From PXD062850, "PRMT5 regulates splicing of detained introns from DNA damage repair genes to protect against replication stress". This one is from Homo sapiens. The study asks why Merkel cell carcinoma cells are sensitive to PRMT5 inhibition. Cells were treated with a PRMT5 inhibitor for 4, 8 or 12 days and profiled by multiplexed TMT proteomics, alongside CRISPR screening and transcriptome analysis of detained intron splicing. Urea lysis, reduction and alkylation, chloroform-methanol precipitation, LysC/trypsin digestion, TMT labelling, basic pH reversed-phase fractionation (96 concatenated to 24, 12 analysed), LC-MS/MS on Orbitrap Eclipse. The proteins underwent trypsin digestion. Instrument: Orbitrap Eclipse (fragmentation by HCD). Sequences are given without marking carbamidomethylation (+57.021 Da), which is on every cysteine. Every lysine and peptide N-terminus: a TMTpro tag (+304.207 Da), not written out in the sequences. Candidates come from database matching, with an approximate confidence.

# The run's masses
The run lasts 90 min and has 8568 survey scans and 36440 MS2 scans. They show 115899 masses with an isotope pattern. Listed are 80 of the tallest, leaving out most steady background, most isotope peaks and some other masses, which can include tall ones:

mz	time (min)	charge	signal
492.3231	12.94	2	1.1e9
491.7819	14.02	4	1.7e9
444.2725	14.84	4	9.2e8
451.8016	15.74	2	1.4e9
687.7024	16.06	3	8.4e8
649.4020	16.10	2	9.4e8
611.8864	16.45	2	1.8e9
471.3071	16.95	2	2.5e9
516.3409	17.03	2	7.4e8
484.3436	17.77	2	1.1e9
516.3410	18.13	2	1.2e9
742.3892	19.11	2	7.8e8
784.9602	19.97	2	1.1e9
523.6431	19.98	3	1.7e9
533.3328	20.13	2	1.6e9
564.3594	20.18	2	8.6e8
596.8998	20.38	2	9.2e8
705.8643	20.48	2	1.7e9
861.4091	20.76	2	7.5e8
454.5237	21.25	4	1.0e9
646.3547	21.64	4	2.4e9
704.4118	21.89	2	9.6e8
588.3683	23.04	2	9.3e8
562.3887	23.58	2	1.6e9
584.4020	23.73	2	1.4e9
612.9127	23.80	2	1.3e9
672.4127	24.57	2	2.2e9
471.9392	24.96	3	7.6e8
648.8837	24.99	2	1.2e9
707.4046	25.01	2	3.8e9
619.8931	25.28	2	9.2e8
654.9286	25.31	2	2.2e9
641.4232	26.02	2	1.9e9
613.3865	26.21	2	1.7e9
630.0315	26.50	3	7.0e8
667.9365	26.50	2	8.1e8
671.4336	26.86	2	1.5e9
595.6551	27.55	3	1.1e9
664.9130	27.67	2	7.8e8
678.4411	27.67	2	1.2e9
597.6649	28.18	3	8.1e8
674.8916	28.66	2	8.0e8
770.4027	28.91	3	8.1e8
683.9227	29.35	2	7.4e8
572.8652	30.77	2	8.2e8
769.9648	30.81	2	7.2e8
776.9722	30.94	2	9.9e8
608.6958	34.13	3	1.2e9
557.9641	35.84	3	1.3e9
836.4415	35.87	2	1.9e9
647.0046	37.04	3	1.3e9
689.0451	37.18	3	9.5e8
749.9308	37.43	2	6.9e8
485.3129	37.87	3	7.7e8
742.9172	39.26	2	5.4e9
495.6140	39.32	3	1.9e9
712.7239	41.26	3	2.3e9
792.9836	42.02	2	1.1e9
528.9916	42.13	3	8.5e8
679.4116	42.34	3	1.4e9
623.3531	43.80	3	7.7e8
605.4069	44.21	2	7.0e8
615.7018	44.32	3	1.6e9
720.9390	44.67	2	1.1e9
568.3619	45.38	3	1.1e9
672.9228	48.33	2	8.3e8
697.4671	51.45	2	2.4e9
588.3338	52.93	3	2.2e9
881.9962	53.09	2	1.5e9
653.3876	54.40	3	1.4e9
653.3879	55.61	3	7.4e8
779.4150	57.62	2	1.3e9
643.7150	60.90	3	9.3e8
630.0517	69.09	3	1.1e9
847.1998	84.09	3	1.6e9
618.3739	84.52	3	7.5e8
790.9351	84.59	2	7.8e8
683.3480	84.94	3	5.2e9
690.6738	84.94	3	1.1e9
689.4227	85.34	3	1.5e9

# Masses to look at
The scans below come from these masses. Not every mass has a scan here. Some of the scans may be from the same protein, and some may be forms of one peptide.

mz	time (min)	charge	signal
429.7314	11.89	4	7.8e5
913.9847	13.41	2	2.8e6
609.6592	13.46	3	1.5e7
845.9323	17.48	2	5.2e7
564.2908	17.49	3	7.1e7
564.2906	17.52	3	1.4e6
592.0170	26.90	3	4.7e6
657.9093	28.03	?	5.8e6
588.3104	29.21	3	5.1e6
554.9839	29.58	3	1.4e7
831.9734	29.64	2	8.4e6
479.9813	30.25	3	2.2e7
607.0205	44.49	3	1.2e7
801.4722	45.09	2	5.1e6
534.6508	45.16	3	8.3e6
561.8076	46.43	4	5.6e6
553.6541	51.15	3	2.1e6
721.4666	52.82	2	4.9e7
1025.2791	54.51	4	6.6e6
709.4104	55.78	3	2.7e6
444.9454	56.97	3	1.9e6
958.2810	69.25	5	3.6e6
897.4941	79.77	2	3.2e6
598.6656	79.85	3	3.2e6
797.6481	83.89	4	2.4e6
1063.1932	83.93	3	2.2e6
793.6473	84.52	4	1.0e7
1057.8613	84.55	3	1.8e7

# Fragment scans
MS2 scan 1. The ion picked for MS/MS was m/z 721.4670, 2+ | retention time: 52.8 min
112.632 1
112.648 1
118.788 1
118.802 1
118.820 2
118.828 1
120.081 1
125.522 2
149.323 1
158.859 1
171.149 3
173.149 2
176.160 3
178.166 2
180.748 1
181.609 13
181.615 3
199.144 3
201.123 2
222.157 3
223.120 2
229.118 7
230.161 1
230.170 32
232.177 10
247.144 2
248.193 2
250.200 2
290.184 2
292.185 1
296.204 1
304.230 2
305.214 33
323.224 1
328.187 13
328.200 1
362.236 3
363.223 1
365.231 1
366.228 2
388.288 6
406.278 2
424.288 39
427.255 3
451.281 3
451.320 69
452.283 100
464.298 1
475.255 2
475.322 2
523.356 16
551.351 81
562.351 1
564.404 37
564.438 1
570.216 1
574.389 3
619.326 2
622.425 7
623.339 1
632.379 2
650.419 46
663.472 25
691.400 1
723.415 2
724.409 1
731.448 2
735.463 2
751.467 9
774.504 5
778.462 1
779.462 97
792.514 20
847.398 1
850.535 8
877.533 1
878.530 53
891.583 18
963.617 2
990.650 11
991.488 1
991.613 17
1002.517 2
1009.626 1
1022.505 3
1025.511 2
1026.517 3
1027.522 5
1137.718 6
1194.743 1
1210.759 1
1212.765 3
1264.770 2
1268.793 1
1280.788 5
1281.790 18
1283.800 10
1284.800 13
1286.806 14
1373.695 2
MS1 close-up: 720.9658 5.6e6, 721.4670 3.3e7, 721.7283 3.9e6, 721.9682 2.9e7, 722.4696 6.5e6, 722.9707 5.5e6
Leading candidate: FLDVVLK 70%; or something unlisted 30%
Protein: FRAS1-related extracellular matrix protein 2 (FREM2, Q5SZK8), if the peptide is right
Interpreted peaks: 452.283 = b1 | 779.462 = b4 | 451.320 = y1 | 878.530 = b5 | 424.288 = a1 | 564.404 = y2 | 305.214 = intact tag | 663.472 = y3 | 991.613 = b6 | 328.187 = internal LDV | 990.650 = y6 | 751.467 = a4 | 850.535 = a5 | 229.118 = internal LD | 427.255 = internal LDVV | 199.144 = internal VV | 171.149 = internal VV-CO | 963.617 = a6 | 201.123 = internal LD-CO | 120.081 = immonium F

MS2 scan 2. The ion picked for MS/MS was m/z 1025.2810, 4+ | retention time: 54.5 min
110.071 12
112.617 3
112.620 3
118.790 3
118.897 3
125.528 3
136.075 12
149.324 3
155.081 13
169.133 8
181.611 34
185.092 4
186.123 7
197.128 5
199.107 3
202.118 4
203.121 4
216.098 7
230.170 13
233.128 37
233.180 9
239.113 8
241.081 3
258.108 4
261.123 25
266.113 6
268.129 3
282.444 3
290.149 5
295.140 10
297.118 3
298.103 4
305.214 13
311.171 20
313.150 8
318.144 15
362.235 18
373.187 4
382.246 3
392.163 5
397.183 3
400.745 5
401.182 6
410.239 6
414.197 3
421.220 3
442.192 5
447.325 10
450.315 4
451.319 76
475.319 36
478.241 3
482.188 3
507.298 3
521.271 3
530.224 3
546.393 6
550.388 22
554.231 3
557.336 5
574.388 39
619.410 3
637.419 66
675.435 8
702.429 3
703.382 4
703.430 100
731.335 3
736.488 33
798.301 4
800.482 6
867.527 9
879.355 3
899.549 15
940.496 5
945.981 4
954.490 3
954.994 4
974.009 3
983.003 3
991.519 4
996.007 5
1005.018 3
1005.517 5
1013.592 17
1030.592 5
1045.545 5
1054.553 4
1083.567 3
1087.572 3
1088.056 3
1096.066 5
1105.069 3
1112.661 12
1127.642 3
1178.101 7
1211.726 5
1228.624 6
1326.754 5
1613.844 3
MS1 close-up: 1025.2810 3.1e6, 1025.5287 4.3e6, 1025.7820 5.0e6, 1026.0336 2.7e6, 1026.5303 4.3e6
Leading candidate: GLVEPVNVVDNGDGTHTVTYTPSQEGPYMVSVK 99%
Protein: Filamin-B (FLNB, O75369)
Interpreted peaks: 703.430 = b4 | 451.319 = y1 | 637.419 = y3 | 574.388 = b3 | 233.128 = internal PY-CO | 475.319 = b2 | 736.488 = y4 | 261.123 = internal PY | 550.388 = y2 | 311.171 = internal PVN | 362.235 = b1 | 1013.592 = b7 | 318.144 = internal GPY | 899.549 = b6 | 305.214 = intact tag | 155.081 = internal GP | 110.071 = immonium H | 136.075 = immonium Y | 1112.661 = b8 | 295.140 = internal PSQ-H2O | 447.325 = a2 | 867.527 = y5 | 313.150 = internal PSQ | 675.435 = a4 | 169.133 = internal PV-CO | 239.113 = internal TH | 216.098 = internal SQ | 1178.101 = b20-NH3^2+ | 410.239 = internal PVNV | 1228.624 = b21-NH3^2+ | 546.393 = a3 | 800.482 = b5 | 1096.066 = y17^2+ | 442.192 = internal PSQE | 197.128 = internal PV | 1005.517 = b17^2+ 13C | 1326.754 = b10 | 1211.726 = b9 | 1045.545 = y16^2+ | 392.163 = internal PYM | 1030.592 = y6 | 996.007 = y15^2+ | 185.092 = internal PS | 954.994 = b16^2+ 13C | 258.108 = internal QE | 945.981 = b16-NH3^2+ | 1054.553 = b18^2+ | 397.183 = internal GTHT | 1005.018 = b17^2+ | 414.197 = internal TPSQ | 954.490 = b16^2+ | 1105.069 = b19^2+ | 619.410 = y3-H2O | 199.107 = internal TP | 1127.642 = y7

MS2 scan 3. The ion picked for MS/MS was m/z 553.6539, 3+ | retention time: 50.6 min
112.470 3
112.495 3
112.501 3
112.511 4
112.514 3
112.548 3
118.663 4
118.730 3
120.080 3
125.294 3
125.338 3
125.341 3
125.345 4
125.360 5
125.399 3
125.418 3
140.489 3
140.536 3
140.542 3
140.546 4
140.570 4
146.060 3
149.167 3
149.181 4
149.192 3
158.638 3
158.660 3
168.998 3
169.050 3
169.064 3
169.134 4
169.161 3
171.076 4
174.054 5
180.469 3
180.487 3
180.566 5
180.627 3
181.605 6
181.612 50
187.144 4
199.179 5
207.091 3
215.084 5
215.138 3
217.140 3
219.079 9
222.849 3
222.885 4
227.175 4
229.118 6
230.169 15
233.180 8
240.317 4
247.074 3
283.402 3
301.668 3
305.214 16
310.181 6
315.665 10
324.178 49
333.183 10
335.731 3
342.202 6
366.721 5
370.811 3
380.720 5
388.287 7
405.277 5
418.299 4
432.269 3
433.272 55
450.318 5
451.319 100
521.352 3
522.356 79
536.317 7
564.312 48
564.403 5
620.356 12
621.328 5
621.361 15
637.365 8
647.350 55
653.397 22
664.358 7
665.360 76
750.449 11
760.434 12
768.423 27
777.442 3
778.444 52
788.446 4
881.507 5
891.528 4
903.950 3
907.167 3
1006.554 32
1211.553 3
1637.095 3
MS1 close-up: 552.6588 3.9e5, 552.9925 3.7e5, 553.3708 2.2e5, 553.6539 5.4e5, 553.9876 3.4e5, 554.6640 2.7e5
Leading candidate: QMTLLDMAK 99%
Protein: Tyrosine-protein kinase BAZ1B (BAZ1B, Q9UIG0)
Interpreted peaks: 451.319 = y1 | 522.356 = y2 | 665.360 = b3 | 433.272 = b1 | 647.350 = b3-H2O | 778.444 = b4 | 564.312 = b2 | 1006.554 = b6 | 768.423 = y4 | 653.397 = y3 | 305.214 = intact tag | 760.434 = b4-H2O | 750.449 = a4 | 219.079 = internal DM-CO | 637.365 = a3 | 536.317 = a2 | 342.202 = internal LLD | 229.118 = internal LD | 405.277 = a1 | 881.507 = y5 | 199.179 = internal LL-CO | 227.175 = internal LL | 891.528 = b5 | 187.144 = internal TL-CO | 215.138 = internal TL | 247.074 = internal DM

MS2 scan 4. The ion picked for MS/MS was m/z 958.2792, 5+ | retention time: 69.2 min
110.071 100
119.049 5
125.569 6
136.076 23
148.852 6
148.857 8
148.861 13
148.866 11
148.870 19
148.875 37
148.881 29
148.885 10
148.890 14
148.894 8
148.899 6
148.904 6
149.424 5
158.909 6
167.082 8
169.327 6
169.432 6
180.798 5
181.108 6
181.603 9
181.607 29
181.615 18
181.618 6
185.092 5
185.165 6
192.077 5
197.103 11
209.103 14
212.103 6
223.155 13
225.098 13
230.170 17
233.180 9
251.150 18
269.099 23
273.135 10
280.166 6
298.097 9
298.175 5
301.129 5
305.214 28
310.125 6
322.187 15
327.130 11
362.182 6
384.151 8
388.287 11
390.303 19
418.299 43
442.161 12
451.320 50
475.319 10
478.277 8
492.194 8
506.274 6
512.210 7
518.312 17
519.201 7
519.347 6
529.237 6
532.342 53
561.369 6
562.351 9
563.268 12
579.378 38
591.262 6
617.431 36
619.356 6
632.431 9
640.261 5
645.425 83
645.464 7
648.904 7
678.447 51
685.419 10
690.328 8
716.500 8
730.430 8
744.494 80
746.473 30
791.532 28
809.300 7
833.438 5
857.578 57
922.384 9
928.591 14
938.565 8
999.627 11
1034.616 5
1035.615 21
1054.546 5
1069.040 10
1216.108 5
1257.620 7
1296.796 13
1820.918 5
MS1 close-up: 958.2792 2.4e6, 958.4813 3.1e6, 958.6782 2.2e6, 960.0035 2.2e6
Leading candidate: LGGIVLPNDGQCHLENN(deam)MYTMSHYYDYPSIAHLVQK 35%; or LGGIVLPNDGQCHLEN(deam)NMYTMSHYYDYPSIAHLVQK 35%; or LGGIVLPNDGQCHLENNMYTMSHYYDYPSIAHLVQK with an M+1 precursor 10%; or LGGIVLPN(deam)DGQCHLENNMYTMSHYYDYPSIAHLVQK 5%; or something unlisted 15%
Protein: Integrin beta-1 (ITGB1, P05556)
Interpreted peaks (top candidate): 110.071 = immonium H | 645.425 = b4 | 744.494 = b5 | 857.578 = b6 | 532.342 = b3 | 678.447 = y3 | 451.320 = y1 | 418.299 = b1 | 579.378 = y2 | 617.431 = a4 | 305.214 = intact tag | 791.532 = y4 | 136.076 = immonium Y | 390.303 = a1 | 251.150 = internal HL | 322.187 = internal IAH | 928.591 = y5 | 209.103 = internal AH | 223.155 = internal HL-CO | 225.098 = internal SH | 1296.796 = y9 | 442.161 = internal YYD | 999.627 = y6 | 327.130 = internal PND | 197.103 = internal SH-CO | 273.135 = internal HY-CO | 1069.040 = b17^2+ | 475.319 = b2 | 562.351 = y2-NH3 | 298.097 = internal CH | 384.151 = internal PNDG | 478.277 = internal HLVQ | 716.500 = a5 | 730.430 = y10^2+ | 167.082 = internal PS-H2O | 519.201 = internal MSHY | 512.210 = internal PNDGQ | 648.904 = y9^2+ | 561.369 = y2-H2O | 619.356 = internal PSIAHL | 280.166 = internal PSI-H2O | 506.274 = internal PSIAH | 212.103 = internal PN | 181.108 = internal AH-CO | 298.175 = internal PSI | 185.092 = internal PS | 833.438 = b13^2+ | 301.129 = internal HY | 1054.546 = y15-NH3^2+

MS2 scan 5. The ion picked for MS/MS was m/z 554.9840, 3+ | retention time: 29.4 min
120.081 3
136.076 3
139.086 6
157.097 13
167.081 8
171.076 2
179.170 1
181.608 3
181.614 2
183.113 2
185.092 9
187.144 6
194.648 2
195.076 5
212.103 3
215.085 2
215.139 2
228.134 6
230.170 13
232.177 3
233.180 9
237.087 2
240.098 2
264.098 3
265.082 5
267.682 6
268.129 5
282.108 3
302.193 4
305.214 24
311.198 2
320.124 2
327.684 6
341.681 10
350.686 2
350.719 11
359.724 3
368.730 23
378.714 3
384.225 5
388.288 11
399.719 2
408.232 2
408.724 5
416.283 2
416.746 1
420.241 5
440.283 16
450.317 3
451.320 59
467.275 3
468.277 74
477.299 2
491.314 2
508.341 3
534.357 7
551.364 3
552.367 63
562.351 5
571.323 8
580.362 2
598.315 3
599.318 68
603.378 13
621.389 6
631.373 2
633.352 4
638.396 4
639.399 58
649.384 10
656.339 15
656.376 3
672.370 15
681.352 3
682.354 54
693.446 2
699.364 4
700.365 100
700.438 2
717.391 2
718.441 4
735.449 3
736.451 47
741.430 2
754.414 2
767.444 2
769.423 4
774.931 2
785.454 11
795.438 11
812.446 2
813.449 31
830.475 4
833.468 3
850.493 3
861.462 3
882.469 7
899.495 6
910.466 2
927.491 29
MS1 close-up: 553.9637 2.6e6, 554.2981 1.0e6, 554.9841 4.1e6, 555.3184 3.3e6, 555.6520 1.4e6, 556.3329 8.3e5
Leading candidate: YMTLNPSTK 99%
Protein: Tyrosine-protein kinase BAZ1B (BAZ1B, Q9UIG0)
Interpreted peaks: 700.365 = b3 | 468.277 = b1 | 599.318 = b2 | 552.367 = y2 | 451.320 = y1 | 639.399 = y3 | 682.354 = b3-H2O | 736.451 = y4 | 813.449 = b4 | 927.491 = b5 | 305.214 = intact tag | 368.730 = y4^2+ | 440.283 = a1 | 672.370 = a3 | 157.097 = internal PS-CO | 785.454 = a4 | 795.438 = b4-H2O | 185.092 = internal PS | 571.323 = a2 | 167.081 = internal PS-H2O | 534.357 = y2-H2O | 899.495 = a5 | 621.389 = y3-H2O | 267.682 = y2-H2O^2+ | 187.144 = internal TL-CO | 228.134 = internal LN | 718.441 = y4-H2O | 136.076 = immonium Y | 212.103 = internal NP | 359.724 = y4-H2O^2+ | 850.493 = y5 | 833.468 = y5-NH3 | 215.139 = internal TL | 910.466 = b5-NH3 | 311.198 = y3-H2O^2+ | 416.746 = y5-H2O^2+

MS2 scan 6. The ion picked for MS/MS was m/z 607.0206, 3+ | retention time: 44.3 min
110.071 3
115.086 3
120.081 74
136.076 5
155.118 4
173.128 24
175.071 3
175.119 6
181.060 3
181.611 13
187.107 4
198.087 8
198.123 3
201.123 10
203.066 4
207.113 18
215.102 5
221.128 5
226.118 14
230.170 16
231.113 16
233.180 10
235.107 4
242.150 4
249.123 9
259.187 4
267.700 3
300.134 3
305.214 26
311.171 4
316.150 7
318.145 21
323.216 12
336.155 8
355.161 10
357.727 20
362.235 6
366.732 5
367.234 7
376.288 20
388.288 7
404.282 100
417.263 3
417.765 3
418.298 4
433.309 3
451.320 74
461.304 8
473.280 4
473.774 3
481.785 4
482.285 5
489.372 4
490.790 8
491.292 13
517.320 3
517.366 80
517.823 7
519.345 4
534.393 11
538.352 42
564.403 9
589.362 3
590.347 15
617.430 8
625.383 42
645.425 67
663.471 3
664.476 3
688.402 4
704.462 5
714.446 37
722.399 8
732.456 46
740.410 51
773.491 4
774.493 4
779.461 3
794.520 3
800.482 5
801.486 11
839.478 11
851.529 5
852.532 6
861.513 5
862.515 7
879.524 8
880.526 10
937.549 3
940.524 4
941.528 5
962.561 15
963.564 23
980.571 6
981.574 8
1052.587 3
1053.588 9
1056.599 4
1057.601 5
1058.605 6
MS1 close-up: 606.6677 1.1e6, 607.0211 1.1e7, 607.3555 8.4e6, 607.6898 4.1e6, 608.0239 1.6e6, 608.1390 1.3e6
Leading candidate: VLQSFTVDSSK 99%
Protein: Filamin-B (FLNB, O75369)
Interpreted peaks: 404.282 = b1 | 517.366 = b2 | 120.081 = immonium F | 451.320 = y1 | 645.425 = b3 | 740.410 = y4 | 732.456 = b4 | 538.352 = y2 | 625.383 = y3 | 714.446 = b4-H2O | 305.214 = intact tag | 173.128 = internal TV-CO | 318.145 = internal SFT-H2O | 376.288 = a1 | 207.113 = internal SF-CO | 231.113 = internal FT-H2O | 962.561 = b6-H2O | 839.478 = y5 | 201.123 = internal TV | 249.123 = internal FT | 722.399 = y4-H2O | 617.430 = a3 | 879.524 = b5 | 336.155 = internal SFT | 316.150 = internal TVD | 980.571 = b6 | 704.462 = a4 | 215.102 = internal VD | 861.513 = b5-H2O | 221.128 = internal FT-CO | 851.529 = a5 | 242.150 = internal LQ | 203.066 = internal DS | 187.107 = internal VD-CO | 489.372 = a2 | 235.107 = internal SF | 940.524 = y6 | 175.071 = internal SS | 433.309 = y1-H2O

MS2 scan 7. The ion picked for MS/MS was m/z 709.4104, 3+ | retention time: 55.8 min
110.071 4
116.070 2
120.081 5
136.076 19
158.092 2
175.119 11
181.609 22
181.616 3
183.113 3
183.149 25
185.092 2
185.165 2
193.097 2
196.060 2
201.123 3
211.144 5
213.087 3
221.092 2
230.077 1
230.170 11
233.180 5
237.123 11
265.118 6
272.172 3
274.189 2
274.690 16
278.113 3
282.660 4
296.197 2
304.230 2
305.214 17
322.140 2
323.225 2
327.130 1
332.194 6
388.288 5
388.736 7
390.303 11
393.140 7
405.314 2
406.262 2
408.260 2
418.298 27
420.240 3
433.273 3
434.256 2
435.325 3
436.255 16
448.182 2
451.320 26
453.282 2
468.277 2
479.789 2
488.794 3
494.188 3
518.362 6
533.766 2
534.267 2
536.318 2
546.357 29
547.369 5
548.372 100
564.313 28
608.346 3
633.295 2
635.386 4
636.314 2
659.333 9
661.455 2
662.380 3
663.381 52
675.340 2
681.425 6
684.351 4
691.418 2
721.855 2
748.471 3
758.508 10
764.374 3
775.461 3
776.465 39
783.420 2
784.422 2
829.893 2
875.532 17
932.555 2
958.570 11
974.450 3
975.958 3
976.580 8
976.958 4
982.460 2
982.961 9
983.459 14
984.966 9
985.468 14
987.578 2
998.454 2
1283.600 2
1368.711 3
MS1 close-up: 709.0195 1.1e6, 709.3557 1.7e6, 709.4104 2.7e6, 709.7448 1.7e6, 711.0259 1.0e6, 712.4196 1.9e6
Leading candidate: MQVLVTYGGDPIPK 99%
Protein: Filamin-B (FLNB, O75369)
Interpreted peaks: 548.372 = y2 | 663.381 = b3 | 776.465 = b4 | 564.313 = b2 | 451.320 = y1 | 183.149 = internal PI-CO | 136.076 = immonium Y | 305.214 = intact tag | 875.532 = b5 | 274.690 = y2^2+ | 436.255 = b1 | 958.570 = b6-H2O | 237.123 = internal TY-CO | 758.508 = y4 | 976.580 = b6 | 393.140 = internal YGGD | 265.118 = internal TY | 211.144 = internal PI | 635.386 = a3 | 213.087 = internal DP | 278.113 = internal YGG | 748.471 = a4 | 1368.711 = b10 | 201.123 = internal VT | 183.113 = internal VT-H2O | 408.260 = a1 | 193.097 = internal YG-CO | 536.318 = a2 | 221.092 = internal YG | 987.578 = y7 | 322.140 = internal TYG | 661.455 = y3 | 185.092 = internal DP-CO | 327.130 = internal GGDP | 230.077 = internal GGD

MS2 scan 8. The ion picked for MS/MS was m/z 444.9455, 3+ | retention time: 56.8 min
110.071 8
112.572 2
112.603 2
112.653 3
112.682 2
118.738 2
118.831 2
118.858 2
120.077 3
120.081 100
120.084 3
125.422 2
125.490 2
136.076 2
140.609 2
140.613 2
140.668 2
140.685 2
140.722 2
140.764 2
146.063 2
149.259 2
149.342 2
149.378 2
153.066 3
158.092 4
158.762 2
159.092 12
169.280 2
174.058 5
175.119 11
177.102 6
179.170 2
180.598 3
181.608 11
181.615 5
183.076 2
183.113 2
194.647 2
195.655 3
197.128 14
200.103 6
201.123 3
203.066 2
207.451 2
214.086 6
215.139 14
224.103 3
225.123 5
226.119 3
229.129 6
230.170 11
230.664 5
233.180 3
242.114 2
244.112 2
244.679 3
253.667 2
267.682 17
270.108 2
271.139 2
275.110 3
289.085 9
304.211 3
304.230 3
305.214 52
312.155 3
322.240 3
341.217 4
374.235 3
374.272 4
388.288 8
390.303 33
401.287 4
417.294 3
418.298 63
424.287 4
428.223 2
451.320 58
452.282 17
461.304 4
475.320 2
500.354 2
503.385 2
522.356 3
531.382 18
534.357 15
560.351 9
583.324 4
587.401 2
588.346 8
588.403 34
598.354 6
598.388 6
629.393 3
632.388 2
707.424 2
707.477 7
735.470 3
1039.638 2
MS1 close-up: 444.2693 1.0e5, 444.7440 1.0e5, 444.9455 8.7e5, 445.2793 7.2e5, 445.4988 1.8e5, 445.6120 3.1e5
Leading candidate: unidentified

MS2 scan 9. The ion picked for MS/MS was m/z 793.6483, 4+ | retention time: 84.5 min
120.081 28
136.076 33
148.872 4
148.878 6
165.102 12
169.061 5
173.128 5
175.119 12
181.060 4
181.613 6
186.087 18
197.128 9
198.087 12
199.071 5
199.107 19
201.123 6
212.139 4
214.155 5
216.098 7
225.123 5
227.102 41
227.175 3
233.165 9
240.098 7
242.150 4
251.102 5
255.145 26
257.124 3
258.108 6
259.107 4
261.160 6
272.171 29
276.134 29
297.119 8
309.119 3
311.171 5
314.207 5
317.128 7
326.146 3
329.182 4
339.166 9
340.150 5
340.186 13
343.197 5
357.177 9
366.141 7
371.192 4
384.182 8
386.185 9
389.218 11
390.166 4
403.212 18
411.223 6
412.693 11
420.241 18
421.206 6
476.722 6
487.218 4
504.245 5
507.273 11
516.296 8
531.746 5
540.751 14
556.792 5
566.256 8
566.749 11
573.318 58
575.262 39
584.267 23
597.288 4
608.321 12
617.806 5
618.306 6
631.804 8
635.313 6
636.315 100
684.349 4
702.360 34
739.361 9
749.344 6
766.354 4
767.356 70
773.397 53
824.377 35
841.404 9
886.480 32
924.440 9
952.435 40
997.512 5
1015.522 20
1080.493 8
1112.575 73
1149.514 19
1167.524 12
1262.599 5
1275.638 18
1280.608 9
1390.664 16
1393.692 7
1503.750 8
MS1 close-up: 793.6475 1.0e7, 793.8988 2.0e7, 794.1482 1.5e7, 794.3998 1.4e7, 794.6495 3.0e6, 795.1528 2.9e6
Leading candidate: DSEMGQQSLLFQIDYPEIAEGIMPR 99%
Protein: Splicing factor 3A subunit 2 (SF3A2, Q15428)
Interpreted peaks: 636.315 = b3 | 1112.575 = y10 | 767.356 = b4 | 573.318 = y5 | 773.397 = y7 | 227.102 = internal PE | 952.435 = b6 | 824.377 = b5 | 702.360 = y6 | 136.076 = immonium Y | 886.480 = y8 | 276.134 = internal FQ | 272.171 = y2 | 120.081 = immonium F | 255.145 = y2-NH3 | 1015.522 = y9 | 1149.514 = b8-H2O | 199.107 = internal PE-CO | 420.241 = b1 | 403.212 = y3 | 1275.638 = y11 | 186.087 = internal GQ | 1390.664 = y12 | 340.186 = internal PEI | 198.087 = internal QS-H2O | 175.119 = y1 | 608.321 = a3 | 1167.524 = b8 | 389.218 = internal LFQ | 507.273 = b2 | 386.185 = y3-NH3 | 233.165 = internal LF-CO | 1280.608 = b9 | 739.361 = a4 | 924.440 = a6 | 357.177 = internal QID | 516.296 = y4 | 1503.750 = y13 | 1080.493 = b7 | 240.098 = internal AEG-H2O | 317.128 = internal MGQ | 1393.692 = b10 | 216.098 = internal QS | 201.123 = internal SL | 261.160 = internal LF | 618.306 = b3-H2O | 258.108 = internal AEG | 411.223 = internal PEIA | 749.344 = b4-H2O | 556.792 = y10^2+ | 173.128 = internal SL-CO | 311.171 = internal QSL-H2O | 314.207 = internal SLL | 504.245 = internal FQID | 997.512 = y9-H2O | 214.155 = internal QI-CO | 1262.599 = b9-H2O | 371.192 = internal IAEG | 390.166 = internal YPE | 242.150 = internal QI | 329.182 = internal QSL | 597.288 = internal PEIAEG | 684.349 = y6-H2O | 257.124 = internal QQ | 227.175 = internal LL

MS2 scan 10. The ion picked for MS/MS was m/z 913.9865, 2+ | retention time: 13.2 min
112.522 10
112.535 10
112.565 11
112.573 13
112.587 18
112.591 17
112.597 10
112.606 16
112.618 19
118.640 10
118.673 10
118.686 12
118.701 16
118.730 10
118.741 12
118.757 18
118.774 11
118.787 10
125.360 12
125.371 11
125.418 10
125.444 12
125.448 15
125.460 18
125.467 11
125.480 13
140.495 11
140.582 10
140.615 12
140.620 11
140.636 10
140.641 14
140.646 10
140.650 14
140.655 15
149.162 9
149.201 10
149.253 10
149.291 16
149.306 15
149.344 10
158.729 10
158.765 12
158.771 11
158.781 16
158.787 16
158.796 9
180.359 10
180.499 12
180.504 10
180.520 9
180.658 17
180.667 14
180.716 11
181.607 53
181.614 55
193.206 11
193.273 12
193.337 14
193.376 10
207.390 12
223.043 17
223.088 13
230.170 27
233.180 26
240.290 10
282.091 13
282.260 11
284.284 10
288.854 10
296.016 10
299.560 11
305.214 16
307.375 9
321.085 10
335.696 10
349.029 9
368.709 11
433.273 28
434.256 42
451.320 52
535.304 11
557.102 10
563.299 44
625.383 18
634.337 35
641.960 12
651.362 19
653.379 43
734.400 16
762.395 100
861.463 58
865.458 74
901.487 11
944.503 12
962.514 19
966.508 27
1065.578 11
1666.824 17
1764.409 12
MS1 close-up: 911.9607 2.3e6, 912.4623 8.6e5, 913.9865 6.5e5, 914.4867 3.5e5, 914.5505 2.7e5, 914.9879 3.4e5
Leading candidate: EEAQVTPDSDK 99%
Protein: Filamin-B (FLNB, O75369)
Interpreted peaks: 762.395 = b4 | 865.458 = y5 | 861.463 = b5 | 451.320 = y1 | 563.299 = b2 | 653.379 = y3 | 434.256 = b1 | 634.337 = b3 | 966.508 = y6 | 962.514 = b6 | 305.214 = intact tag | 734.400 = a4 | 944.503 = b6-H2O | 535.304 = a2 | 1065.578 = y7

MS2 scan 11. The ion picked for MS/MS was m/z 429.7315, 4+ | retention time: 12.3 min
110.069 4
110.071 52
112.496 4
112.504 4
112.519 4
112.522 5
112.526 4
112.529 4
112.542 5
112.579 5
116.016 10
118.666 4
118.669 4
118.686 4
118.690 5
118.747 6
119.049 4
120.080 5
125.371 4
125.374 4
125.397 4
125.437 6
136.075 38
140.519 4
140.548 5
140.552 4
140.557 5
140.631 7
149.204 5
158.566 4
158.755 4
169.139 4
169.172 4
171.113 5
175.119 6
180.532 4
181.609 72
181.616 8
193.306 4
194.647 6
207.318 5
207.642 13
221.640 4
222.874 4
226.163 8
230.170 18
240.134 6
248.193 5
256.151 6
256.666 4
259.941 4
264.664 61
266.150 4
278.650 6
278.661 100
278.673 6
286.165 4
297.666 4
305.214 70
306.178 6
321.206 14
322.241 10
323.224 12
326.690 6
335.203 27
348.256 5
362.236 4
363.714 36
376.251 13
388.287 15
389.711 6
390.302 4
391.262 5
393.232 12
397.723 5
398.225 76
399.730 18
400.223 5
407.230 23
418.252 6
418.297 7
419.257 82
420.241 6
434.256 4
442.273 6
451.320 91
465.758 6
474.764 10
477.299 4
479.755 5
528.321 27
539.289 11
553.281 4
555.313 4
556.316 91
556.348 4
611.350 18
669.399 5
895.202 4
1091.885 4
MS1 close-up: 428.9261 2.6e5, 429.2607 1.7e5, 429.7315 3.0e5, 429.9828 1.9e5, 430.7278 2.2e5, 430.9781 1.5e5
Leading candidate: NHLGSYECK 99%
Protein: Splicing factor 3A subunit 2 (SF3A2, Q15428)
Interpreted peaks: 278.661 = b2^2+ | 556.316 = b2 | 451.320 = y1 | 419.257 = b1 | 398.225 = b5-H2O^2+ | 305.214 = intact tag | 110.071 = immonium H | 136.075 = immonium Y | 363.714 = b4^2+ | 528.321 = a2 | 335.203 = b3^2+ | 407.230 = b5^2+ | 611.350 = y2 | 539.289 = b2-NH3 | 226.163 = y1^2+ | 306.178 = y2^2+ | 326.690 = b3-NH3^2+ | 669.399 = b3 | 171.113 = internal LG | 479.755 = b6-H2O^2+ | 391.262 = a1 | 297.666 = y2-NH3^2+ | 553.281 = b7^2+

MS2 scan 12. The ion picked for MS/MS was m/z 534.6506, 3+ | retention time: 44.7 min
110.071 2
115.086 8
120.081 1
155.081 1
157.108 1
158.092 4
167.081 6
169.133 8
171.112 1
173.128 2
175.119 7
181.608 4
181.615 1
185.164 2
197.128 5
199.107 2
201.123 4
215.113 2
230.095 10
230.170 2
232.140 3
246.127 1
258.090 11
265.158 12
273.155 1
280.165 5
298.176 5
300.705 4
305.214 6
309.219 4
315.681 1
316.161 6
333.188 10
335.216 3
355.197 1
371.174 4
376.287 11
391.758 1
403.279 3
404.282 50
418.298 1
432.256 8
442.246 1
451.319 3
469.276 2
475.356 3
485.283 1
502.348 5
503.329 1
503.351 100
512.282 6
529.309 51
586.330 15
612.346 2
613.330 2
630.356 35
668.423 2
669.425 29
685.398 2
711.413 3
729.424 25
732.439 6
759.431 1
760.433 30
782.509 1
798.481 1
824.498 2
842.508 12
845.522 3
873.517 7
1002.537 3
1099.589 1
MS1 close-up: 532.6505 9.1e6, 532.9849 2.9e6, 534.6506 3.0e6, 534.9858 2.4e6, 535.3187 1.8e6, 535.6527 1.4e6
Leading candidate: VVPCLVTPVTGR 99%
Protein: Filamin-B (FLNB, O75369)
Interpreted peaks: 503.351 = b2 | 529.309 = y5 | 404.282 = b1 | 630.356 = y6 | 760.433 = b4 | 729.424 = y7 | 842.508 = y8 | 265.158 = y5^2+ | 258.090 = internal PC | 376.287 = a1 | 230.095 = internal PC-CO | 333.188 = y3 | 432.256 = y4 | 169.133 = internal VP-CO | 175.119 = y1 | 873.517 = b5 | 305.214 = intact tag | 316.161 = y3-NH3 | 512.282 = y5-NH3 | 732.439 = a4 | 298.176 = internal VTP | 197.128 = internal VP | 280.165 = internal VTP-H2O | 201.123 = internal VT | 371.174 = internal PCL | 158.092 = y1-NH3 | 711.413 = y7-H2O | 475.356 = a2 | 1002.537 = y9 | 845.522 = a5 | 232.140 = y2 | 215.113 = y2-NH3 | 199.107 = internal TP | 613.330 = y6-NH3 | 173.128 = internal VT-CO | 612.346 = y6-H2O | 824.498 = y8-H2O | 171.112 = internal TP-CO | 1099.589 = y10 | 355.197 = internal PVTG | 315.681 = y6^2+ | 157.108 = y1-H2O

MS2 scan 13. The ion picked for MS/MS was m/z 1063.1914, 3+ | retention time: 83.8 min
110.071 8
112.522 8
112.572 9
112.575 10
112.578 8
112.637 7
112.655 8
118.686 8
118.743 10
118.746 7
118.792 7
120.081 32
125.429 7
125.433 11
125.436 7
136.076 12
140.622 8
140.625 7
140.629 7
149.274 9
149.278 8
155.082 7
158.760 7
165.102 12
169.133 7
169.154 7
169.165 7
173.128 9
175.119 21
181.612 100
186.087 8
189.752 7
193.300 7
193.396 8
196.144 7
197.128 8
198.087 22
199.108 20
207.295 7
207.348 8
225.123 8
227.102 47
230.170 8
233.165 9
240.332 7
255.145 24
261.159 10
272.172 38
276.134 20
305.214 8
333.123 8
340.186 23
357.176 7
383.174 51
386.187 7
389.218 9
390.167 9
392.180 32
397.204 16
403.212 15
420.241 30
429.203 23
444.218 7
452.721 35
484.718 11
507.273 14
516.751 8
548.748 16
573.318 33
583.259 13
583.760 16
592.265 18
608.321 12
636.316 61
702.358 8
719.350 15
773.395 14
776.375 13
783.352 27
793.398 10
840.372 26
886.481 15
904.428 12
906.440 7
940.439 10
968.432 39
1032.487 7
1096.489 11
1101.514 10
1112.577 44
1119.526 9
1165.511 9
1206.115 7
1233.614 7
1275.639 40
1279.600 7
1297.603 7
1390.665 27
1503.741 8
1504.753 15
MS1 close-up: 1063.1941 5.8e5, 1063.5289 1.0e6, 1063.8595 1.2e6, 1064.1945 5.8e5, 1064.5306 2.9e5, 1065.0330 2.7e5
Relative to scan 9, this peptide measures about 15.99 Da heavier. The peaks in common include that scan's y5, y6, y7, y8, y10, y11, y12 and y13. Moved by the same mass: scan 9's b4 to 783.352, b5 to 840.372, b6 to 968.432, b7 to 1096.489.
Leading candidate: DSEM(ox)GQQSLLFQIDYPEIAEGIMPR 99%
Protein: Splicing factor 3A subunit 2 (SF3A2, Q15428)
Interpreted peaks: 636.316 = b3 | 1112.577 = y10 | 1275.639 = y11 | 968.432 = b6 | 272.172 = y2 | 573.318 = y5 | 120.081 = immonium F | 392.180 = internal IDY | 420.241 = b1 | 1390.665 = y12 | 783.352 = b4 | 840.372 = b5 | 255.145 = y2-NH3 | 340.186 = internal PEI | 175.119 = y1 | 403.212 = y3 | 719.350 = b4-CH4SO | 886.481 = y8 | 507.273 = b2 | 773.395 = y7 | 776.375 = b5-CH4SO | 136.076 = immonium Y | 608.321 = a3 | 904.428 = b6-CH4SO | 1096.489 = b7 | 940.439 = a6 | 1165.511 = b8-H2O | 1119.526 = b8-CH4SO | 390.167 = internal YPE | 389.218 = internal LFQ | 333.123 = internal M(ox)GQ | 305.214 = intact tag | 702.358 = y6 | 1503.741 = y13 | 357.176 = internal QID | 386.187 = y3-NH3 | 1032.487 = b7-CH4SO

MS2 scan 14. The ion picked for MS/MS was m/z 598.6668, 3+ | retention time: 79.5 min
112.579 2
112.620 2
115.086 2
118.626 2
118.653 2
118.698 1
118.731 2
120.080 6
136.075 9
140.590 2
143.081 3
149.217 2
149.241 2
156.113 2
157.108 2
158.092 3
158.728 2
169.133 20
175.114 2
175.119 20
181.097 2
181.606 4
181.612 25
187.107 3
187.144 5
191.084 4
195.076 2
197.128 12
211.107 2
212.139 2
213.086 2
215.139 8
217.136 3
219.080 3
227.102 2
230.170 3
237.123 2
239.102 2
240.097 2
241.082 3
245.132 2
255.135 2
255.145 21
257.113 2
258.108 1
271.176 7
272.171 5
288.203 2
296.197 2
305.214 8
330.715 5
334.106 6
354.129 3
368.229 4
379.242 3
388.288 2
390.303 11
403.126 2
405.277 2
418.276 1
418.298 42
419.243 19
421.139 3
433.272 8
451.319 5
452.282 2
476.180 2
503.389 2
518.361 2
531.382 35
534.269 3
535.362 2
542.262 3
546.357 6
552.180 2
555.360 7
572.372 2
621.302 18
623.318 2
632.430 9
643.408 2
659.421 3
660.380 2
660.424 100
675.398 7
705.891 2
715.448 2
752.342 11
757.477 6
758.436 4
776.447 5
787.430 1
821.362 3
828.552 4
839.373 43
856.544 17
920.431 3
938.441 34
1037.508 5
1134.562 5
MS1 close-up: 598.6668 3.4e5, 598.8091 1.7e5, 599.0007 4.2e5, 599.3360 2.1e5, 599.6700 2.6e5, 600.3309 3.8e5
Leading candidate: LLEPVVSMSDMLR 99%
Protein: Vacuolar protein sorting-associated protein 4B (VPS4B, O75351)
Interpreted peaks: 660.424 = b3 | 839.373 = y7 | 418.298 = b1 | 531.382 = b2 | 938.441 = y8 | 169.133 = internal PV-CO | 175.119 = y1 | 419.243 = y3 | 621.302 = y5 | 856.544 = b5 | 197.128 = internal PV | 752.342 = y6 | 390.303 = a1 | 632.430 = a3 | 305.214 = intact tag | 271.176 = y2-NH3 | 334.106 = internal MSD | 757.477 = b4 | 1134.562 = y10 | 1037.508 = y9 | 828.552 = a5 | 191.084 = internal SM-CO | 534.269 = y4 | 219.080 = internal SM | 158.092 = y1-NH3 | 920.431 = y8-H2O | 421.139 = internal SMSD | 187.107 = internal VS | 217.136 = internal ML-CO | 821.362 = y7-H2O | 296.197 = internal PVV | 227.102 = internal EP | 157.108 = y1-H2O | 288.203 = y2 | 503.389 = a2 | 245.132 = internal ML

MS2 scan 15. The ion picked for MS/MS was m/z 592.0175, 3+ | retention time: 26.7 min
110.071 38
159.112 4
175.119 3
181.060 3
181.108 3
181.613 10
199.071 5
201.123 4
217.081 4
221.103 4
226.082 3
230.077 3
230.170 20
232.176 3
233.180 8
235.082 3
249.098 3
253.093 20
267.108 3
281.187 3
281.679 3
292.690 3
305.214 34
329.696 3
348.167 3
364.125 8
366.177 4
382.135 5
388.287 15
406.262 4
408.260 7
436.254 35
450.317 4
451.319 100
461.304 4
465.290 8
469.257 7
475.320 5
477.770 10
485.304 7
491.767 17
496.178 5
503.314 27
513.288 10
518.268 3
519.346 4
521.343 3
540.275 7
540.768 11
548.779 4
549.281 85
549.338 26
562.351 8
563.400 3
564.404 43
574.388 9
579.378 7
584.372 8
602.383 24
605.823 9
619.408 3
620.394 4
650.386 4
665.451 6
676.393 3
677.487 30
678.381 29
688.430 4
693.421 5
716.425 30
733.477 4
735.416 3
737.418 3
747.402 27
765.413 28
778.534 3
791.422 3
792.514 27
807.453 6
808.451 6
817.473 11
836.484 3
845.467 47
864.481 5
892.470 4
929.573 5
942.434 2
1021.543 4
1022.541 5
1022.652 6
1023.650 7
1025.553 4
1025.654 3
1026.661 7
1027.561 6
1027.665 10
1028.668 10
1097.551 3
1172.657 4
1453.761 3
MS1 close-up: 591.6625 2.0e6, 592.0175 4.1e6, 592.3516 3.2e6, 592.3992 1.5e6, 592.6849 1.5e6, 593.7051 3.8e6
Leading candidate: PTVNEHDLLK 99%
Protein: Vacuolar protein sorting-associated protein 4B (VPS4B, O75351)
Interpreted peaks: 451.319 = y1 | 549.281 = b7^2+ | 845.467 = b5 | 564.404 = y2 | 110.071 = immonium H | 305.214 = intact tag | 716.425 = b4 | 677.487 = y3 | 678.381 = y9-NH3^2+ | 503.314 = b2 | 792.514 = y4 | 602.383 = b3 | 253.093 = internal HD | 491.767 = b6^2+ | 540.768 = b7-NH3^2+ | 817.473 = a5 | 605.823 = b8^2+ | 574.388 = a3 | 584.372 = b3-H2O | 364.125 = internal EHD-H2O | 465.290 = y5^2+ | 485.304 = b2-H2O | 540.275 = b7-H2O^2+ | 475.320 = a2 | 929.573 = y5 | 496.178 = internal NEHD | 382.135 = internal EHD | 1172.657 = y7 | 688.430 = a4 | 366.177 = internal HDL | 201.123 = internal TV | 1097.551 = b7 | 267.108 = internal EH | 249.098 = internal EH-H2O

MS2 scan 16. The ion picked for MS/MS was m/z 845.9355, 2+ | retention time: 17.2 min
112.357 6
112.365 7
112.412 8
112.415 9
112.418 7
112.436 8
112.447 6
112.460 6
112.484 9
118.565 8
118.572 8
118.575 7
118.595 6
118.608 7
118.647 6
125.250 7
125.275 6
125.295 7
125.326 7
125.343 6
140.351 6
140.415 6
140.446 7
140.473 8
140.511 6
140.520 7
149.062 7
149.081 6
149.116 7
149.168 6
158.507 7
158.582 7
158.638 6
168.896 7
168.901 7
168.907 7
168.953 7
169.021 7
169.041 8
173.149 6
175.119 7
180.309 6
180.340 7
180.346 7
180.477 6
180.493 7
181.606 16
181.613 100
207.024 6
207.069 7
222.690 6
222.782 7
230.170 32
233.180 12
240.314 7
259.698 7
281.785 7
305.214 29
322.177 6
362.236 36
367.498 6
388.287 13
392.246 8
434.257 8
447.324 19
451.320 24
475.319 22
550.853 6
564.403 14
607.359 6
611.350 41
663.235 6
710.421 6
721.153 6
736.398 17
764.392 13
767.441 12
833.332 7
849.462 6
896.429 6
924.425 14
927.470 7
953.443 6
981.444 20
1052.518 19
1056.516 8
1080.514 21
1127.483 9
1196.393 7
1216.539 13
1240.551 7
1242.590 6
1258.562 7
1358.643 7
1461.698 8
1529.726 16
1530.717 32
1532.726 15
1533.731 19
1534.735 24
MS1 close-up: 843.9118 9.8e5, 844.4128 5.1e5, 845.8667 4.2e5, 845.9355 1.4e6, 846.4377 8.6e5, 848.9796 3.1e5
Leading candidate: GICECGVCK 99%
Protein: Integrin beta-1 (ITGB1, P05556)
Interpreted peaks: 611.350 = y2 | 362.236 = b1 | 305.214 = intact tag | 451.320 = y1 | 475.319 = b2 | 1080.514 = b7 | 981.444 = b6 | 447.324 = a2 | 1052.518 = a7 | 736.398 = a4 | 924.425 = b5 | 1216.539 = y7 | 764.392 = b4 | 767.441 = y4 | 1056.516 = y6 | 1240.551 = b8 | 927.470 = y5 | 710.421 = y3 | 607.359 = a3 | 896.429 = a5

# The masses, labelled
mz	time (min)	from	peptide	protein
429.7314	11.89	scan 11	NHLGSYECK	SF3A2
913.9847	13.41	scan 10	EEAQVTPDSDK	FLNB
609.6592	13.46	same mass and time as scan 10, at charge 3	EEAQVTPDSDK	FLNB
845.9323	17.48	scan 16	GICECGVCK	ITGB1
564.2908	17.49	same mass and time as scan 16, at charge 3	GICECGVCK	ITGB1
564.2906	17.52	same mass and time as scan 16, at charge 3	GICECGVCK	ITGB1
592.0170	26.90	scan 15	PTVNEHDLLK	VPS4B
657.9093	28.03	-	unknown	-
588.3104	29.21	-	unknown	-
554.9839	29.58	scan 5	YMTLNPSTK	BAZ1B
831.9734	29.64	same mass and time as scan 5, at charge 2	YMTLNPSTK	BAZ1B
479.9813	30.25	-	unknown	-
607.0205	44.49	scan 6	VLQSFTVDSSK	FLNB
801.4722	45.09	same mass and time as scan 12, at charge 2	VVPCLVTPVTGR	FLNB
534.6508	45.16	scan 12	VVPCLVTPVTGR	FLNB
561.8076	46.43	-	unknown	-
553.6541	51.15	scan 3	QMTLLDMAK	BAZ1B
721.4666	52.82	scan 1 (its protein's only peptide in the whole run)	FLDVVLK (uncertain)	FREM2, if the peptide is right (rests on one peptide)
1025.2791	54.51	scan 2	GLVEPVNVVDNGDGTHTVTYTPSQEGPYMVSVK	FLNB
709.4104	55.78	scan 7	MQVLVTYGGDPIPK	FLNB
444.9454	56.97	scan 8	unknown	-
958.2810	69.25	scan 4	LGGIVLPNDGQCHLENN(deam)MYTMSHYYDYPSIAHLVQK (modification uncertain)	ITGB1
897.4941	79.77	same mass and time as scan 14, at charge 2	LLEPVVSMSDMLR	VPS4B
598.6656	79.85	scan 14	LLEPVVSMSDMLR	VPS4B
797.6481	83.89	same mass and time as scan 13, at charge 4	DSEM(ox)GQQSLLFQIDYPEIAEGIMPR	SF3A2
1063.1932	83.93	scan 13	DSEM(ox)GQQSLLFQIDYPEIAEGIMPR	SF3A2
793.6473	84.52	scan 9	DSEMGQQSLLFQIDYPEIAEGIMPR	SF3A2
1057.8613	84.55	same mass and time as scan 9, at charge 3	DSEMGQQSLLFQIDYPEIAEGIMPR	SF3A2

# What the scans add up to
- Scans 2, 6, 7, 10 and 12: 5 peptides of Filamin-B (FLNB, O75369). These scans cover residues 301-311, 918-931, 988-999, 1439-1449 and 1464-1496 of its 2602 residues.
- Scans 3 and 5: 2 peptides of Tyrosine-protein kinase BAZ1B (BAZ1B, Q9UIG0). These scans cover residues 298-306 and 437-445 of its 1483 residues.
- Scans 4 and 16: 2 peptides of Integrin beta-1 (ITGB1, P05556). These scans cover residues 290-325 and 611-619 of its 798 residues.
- Scans 9, 11 and 13: 2 peptides of Splicing factor 3A subunit 2 (SF3A2, Q15428). These scans cover residues 49-57 and 124-148 of its 464 residues.
- Scans 14 and 15: 2 peptides of Vacuolar protein sorting-associated protein 4B (VPS4B, O75351). These scans cover residues 404-416 and 423-432 of its 444 residues.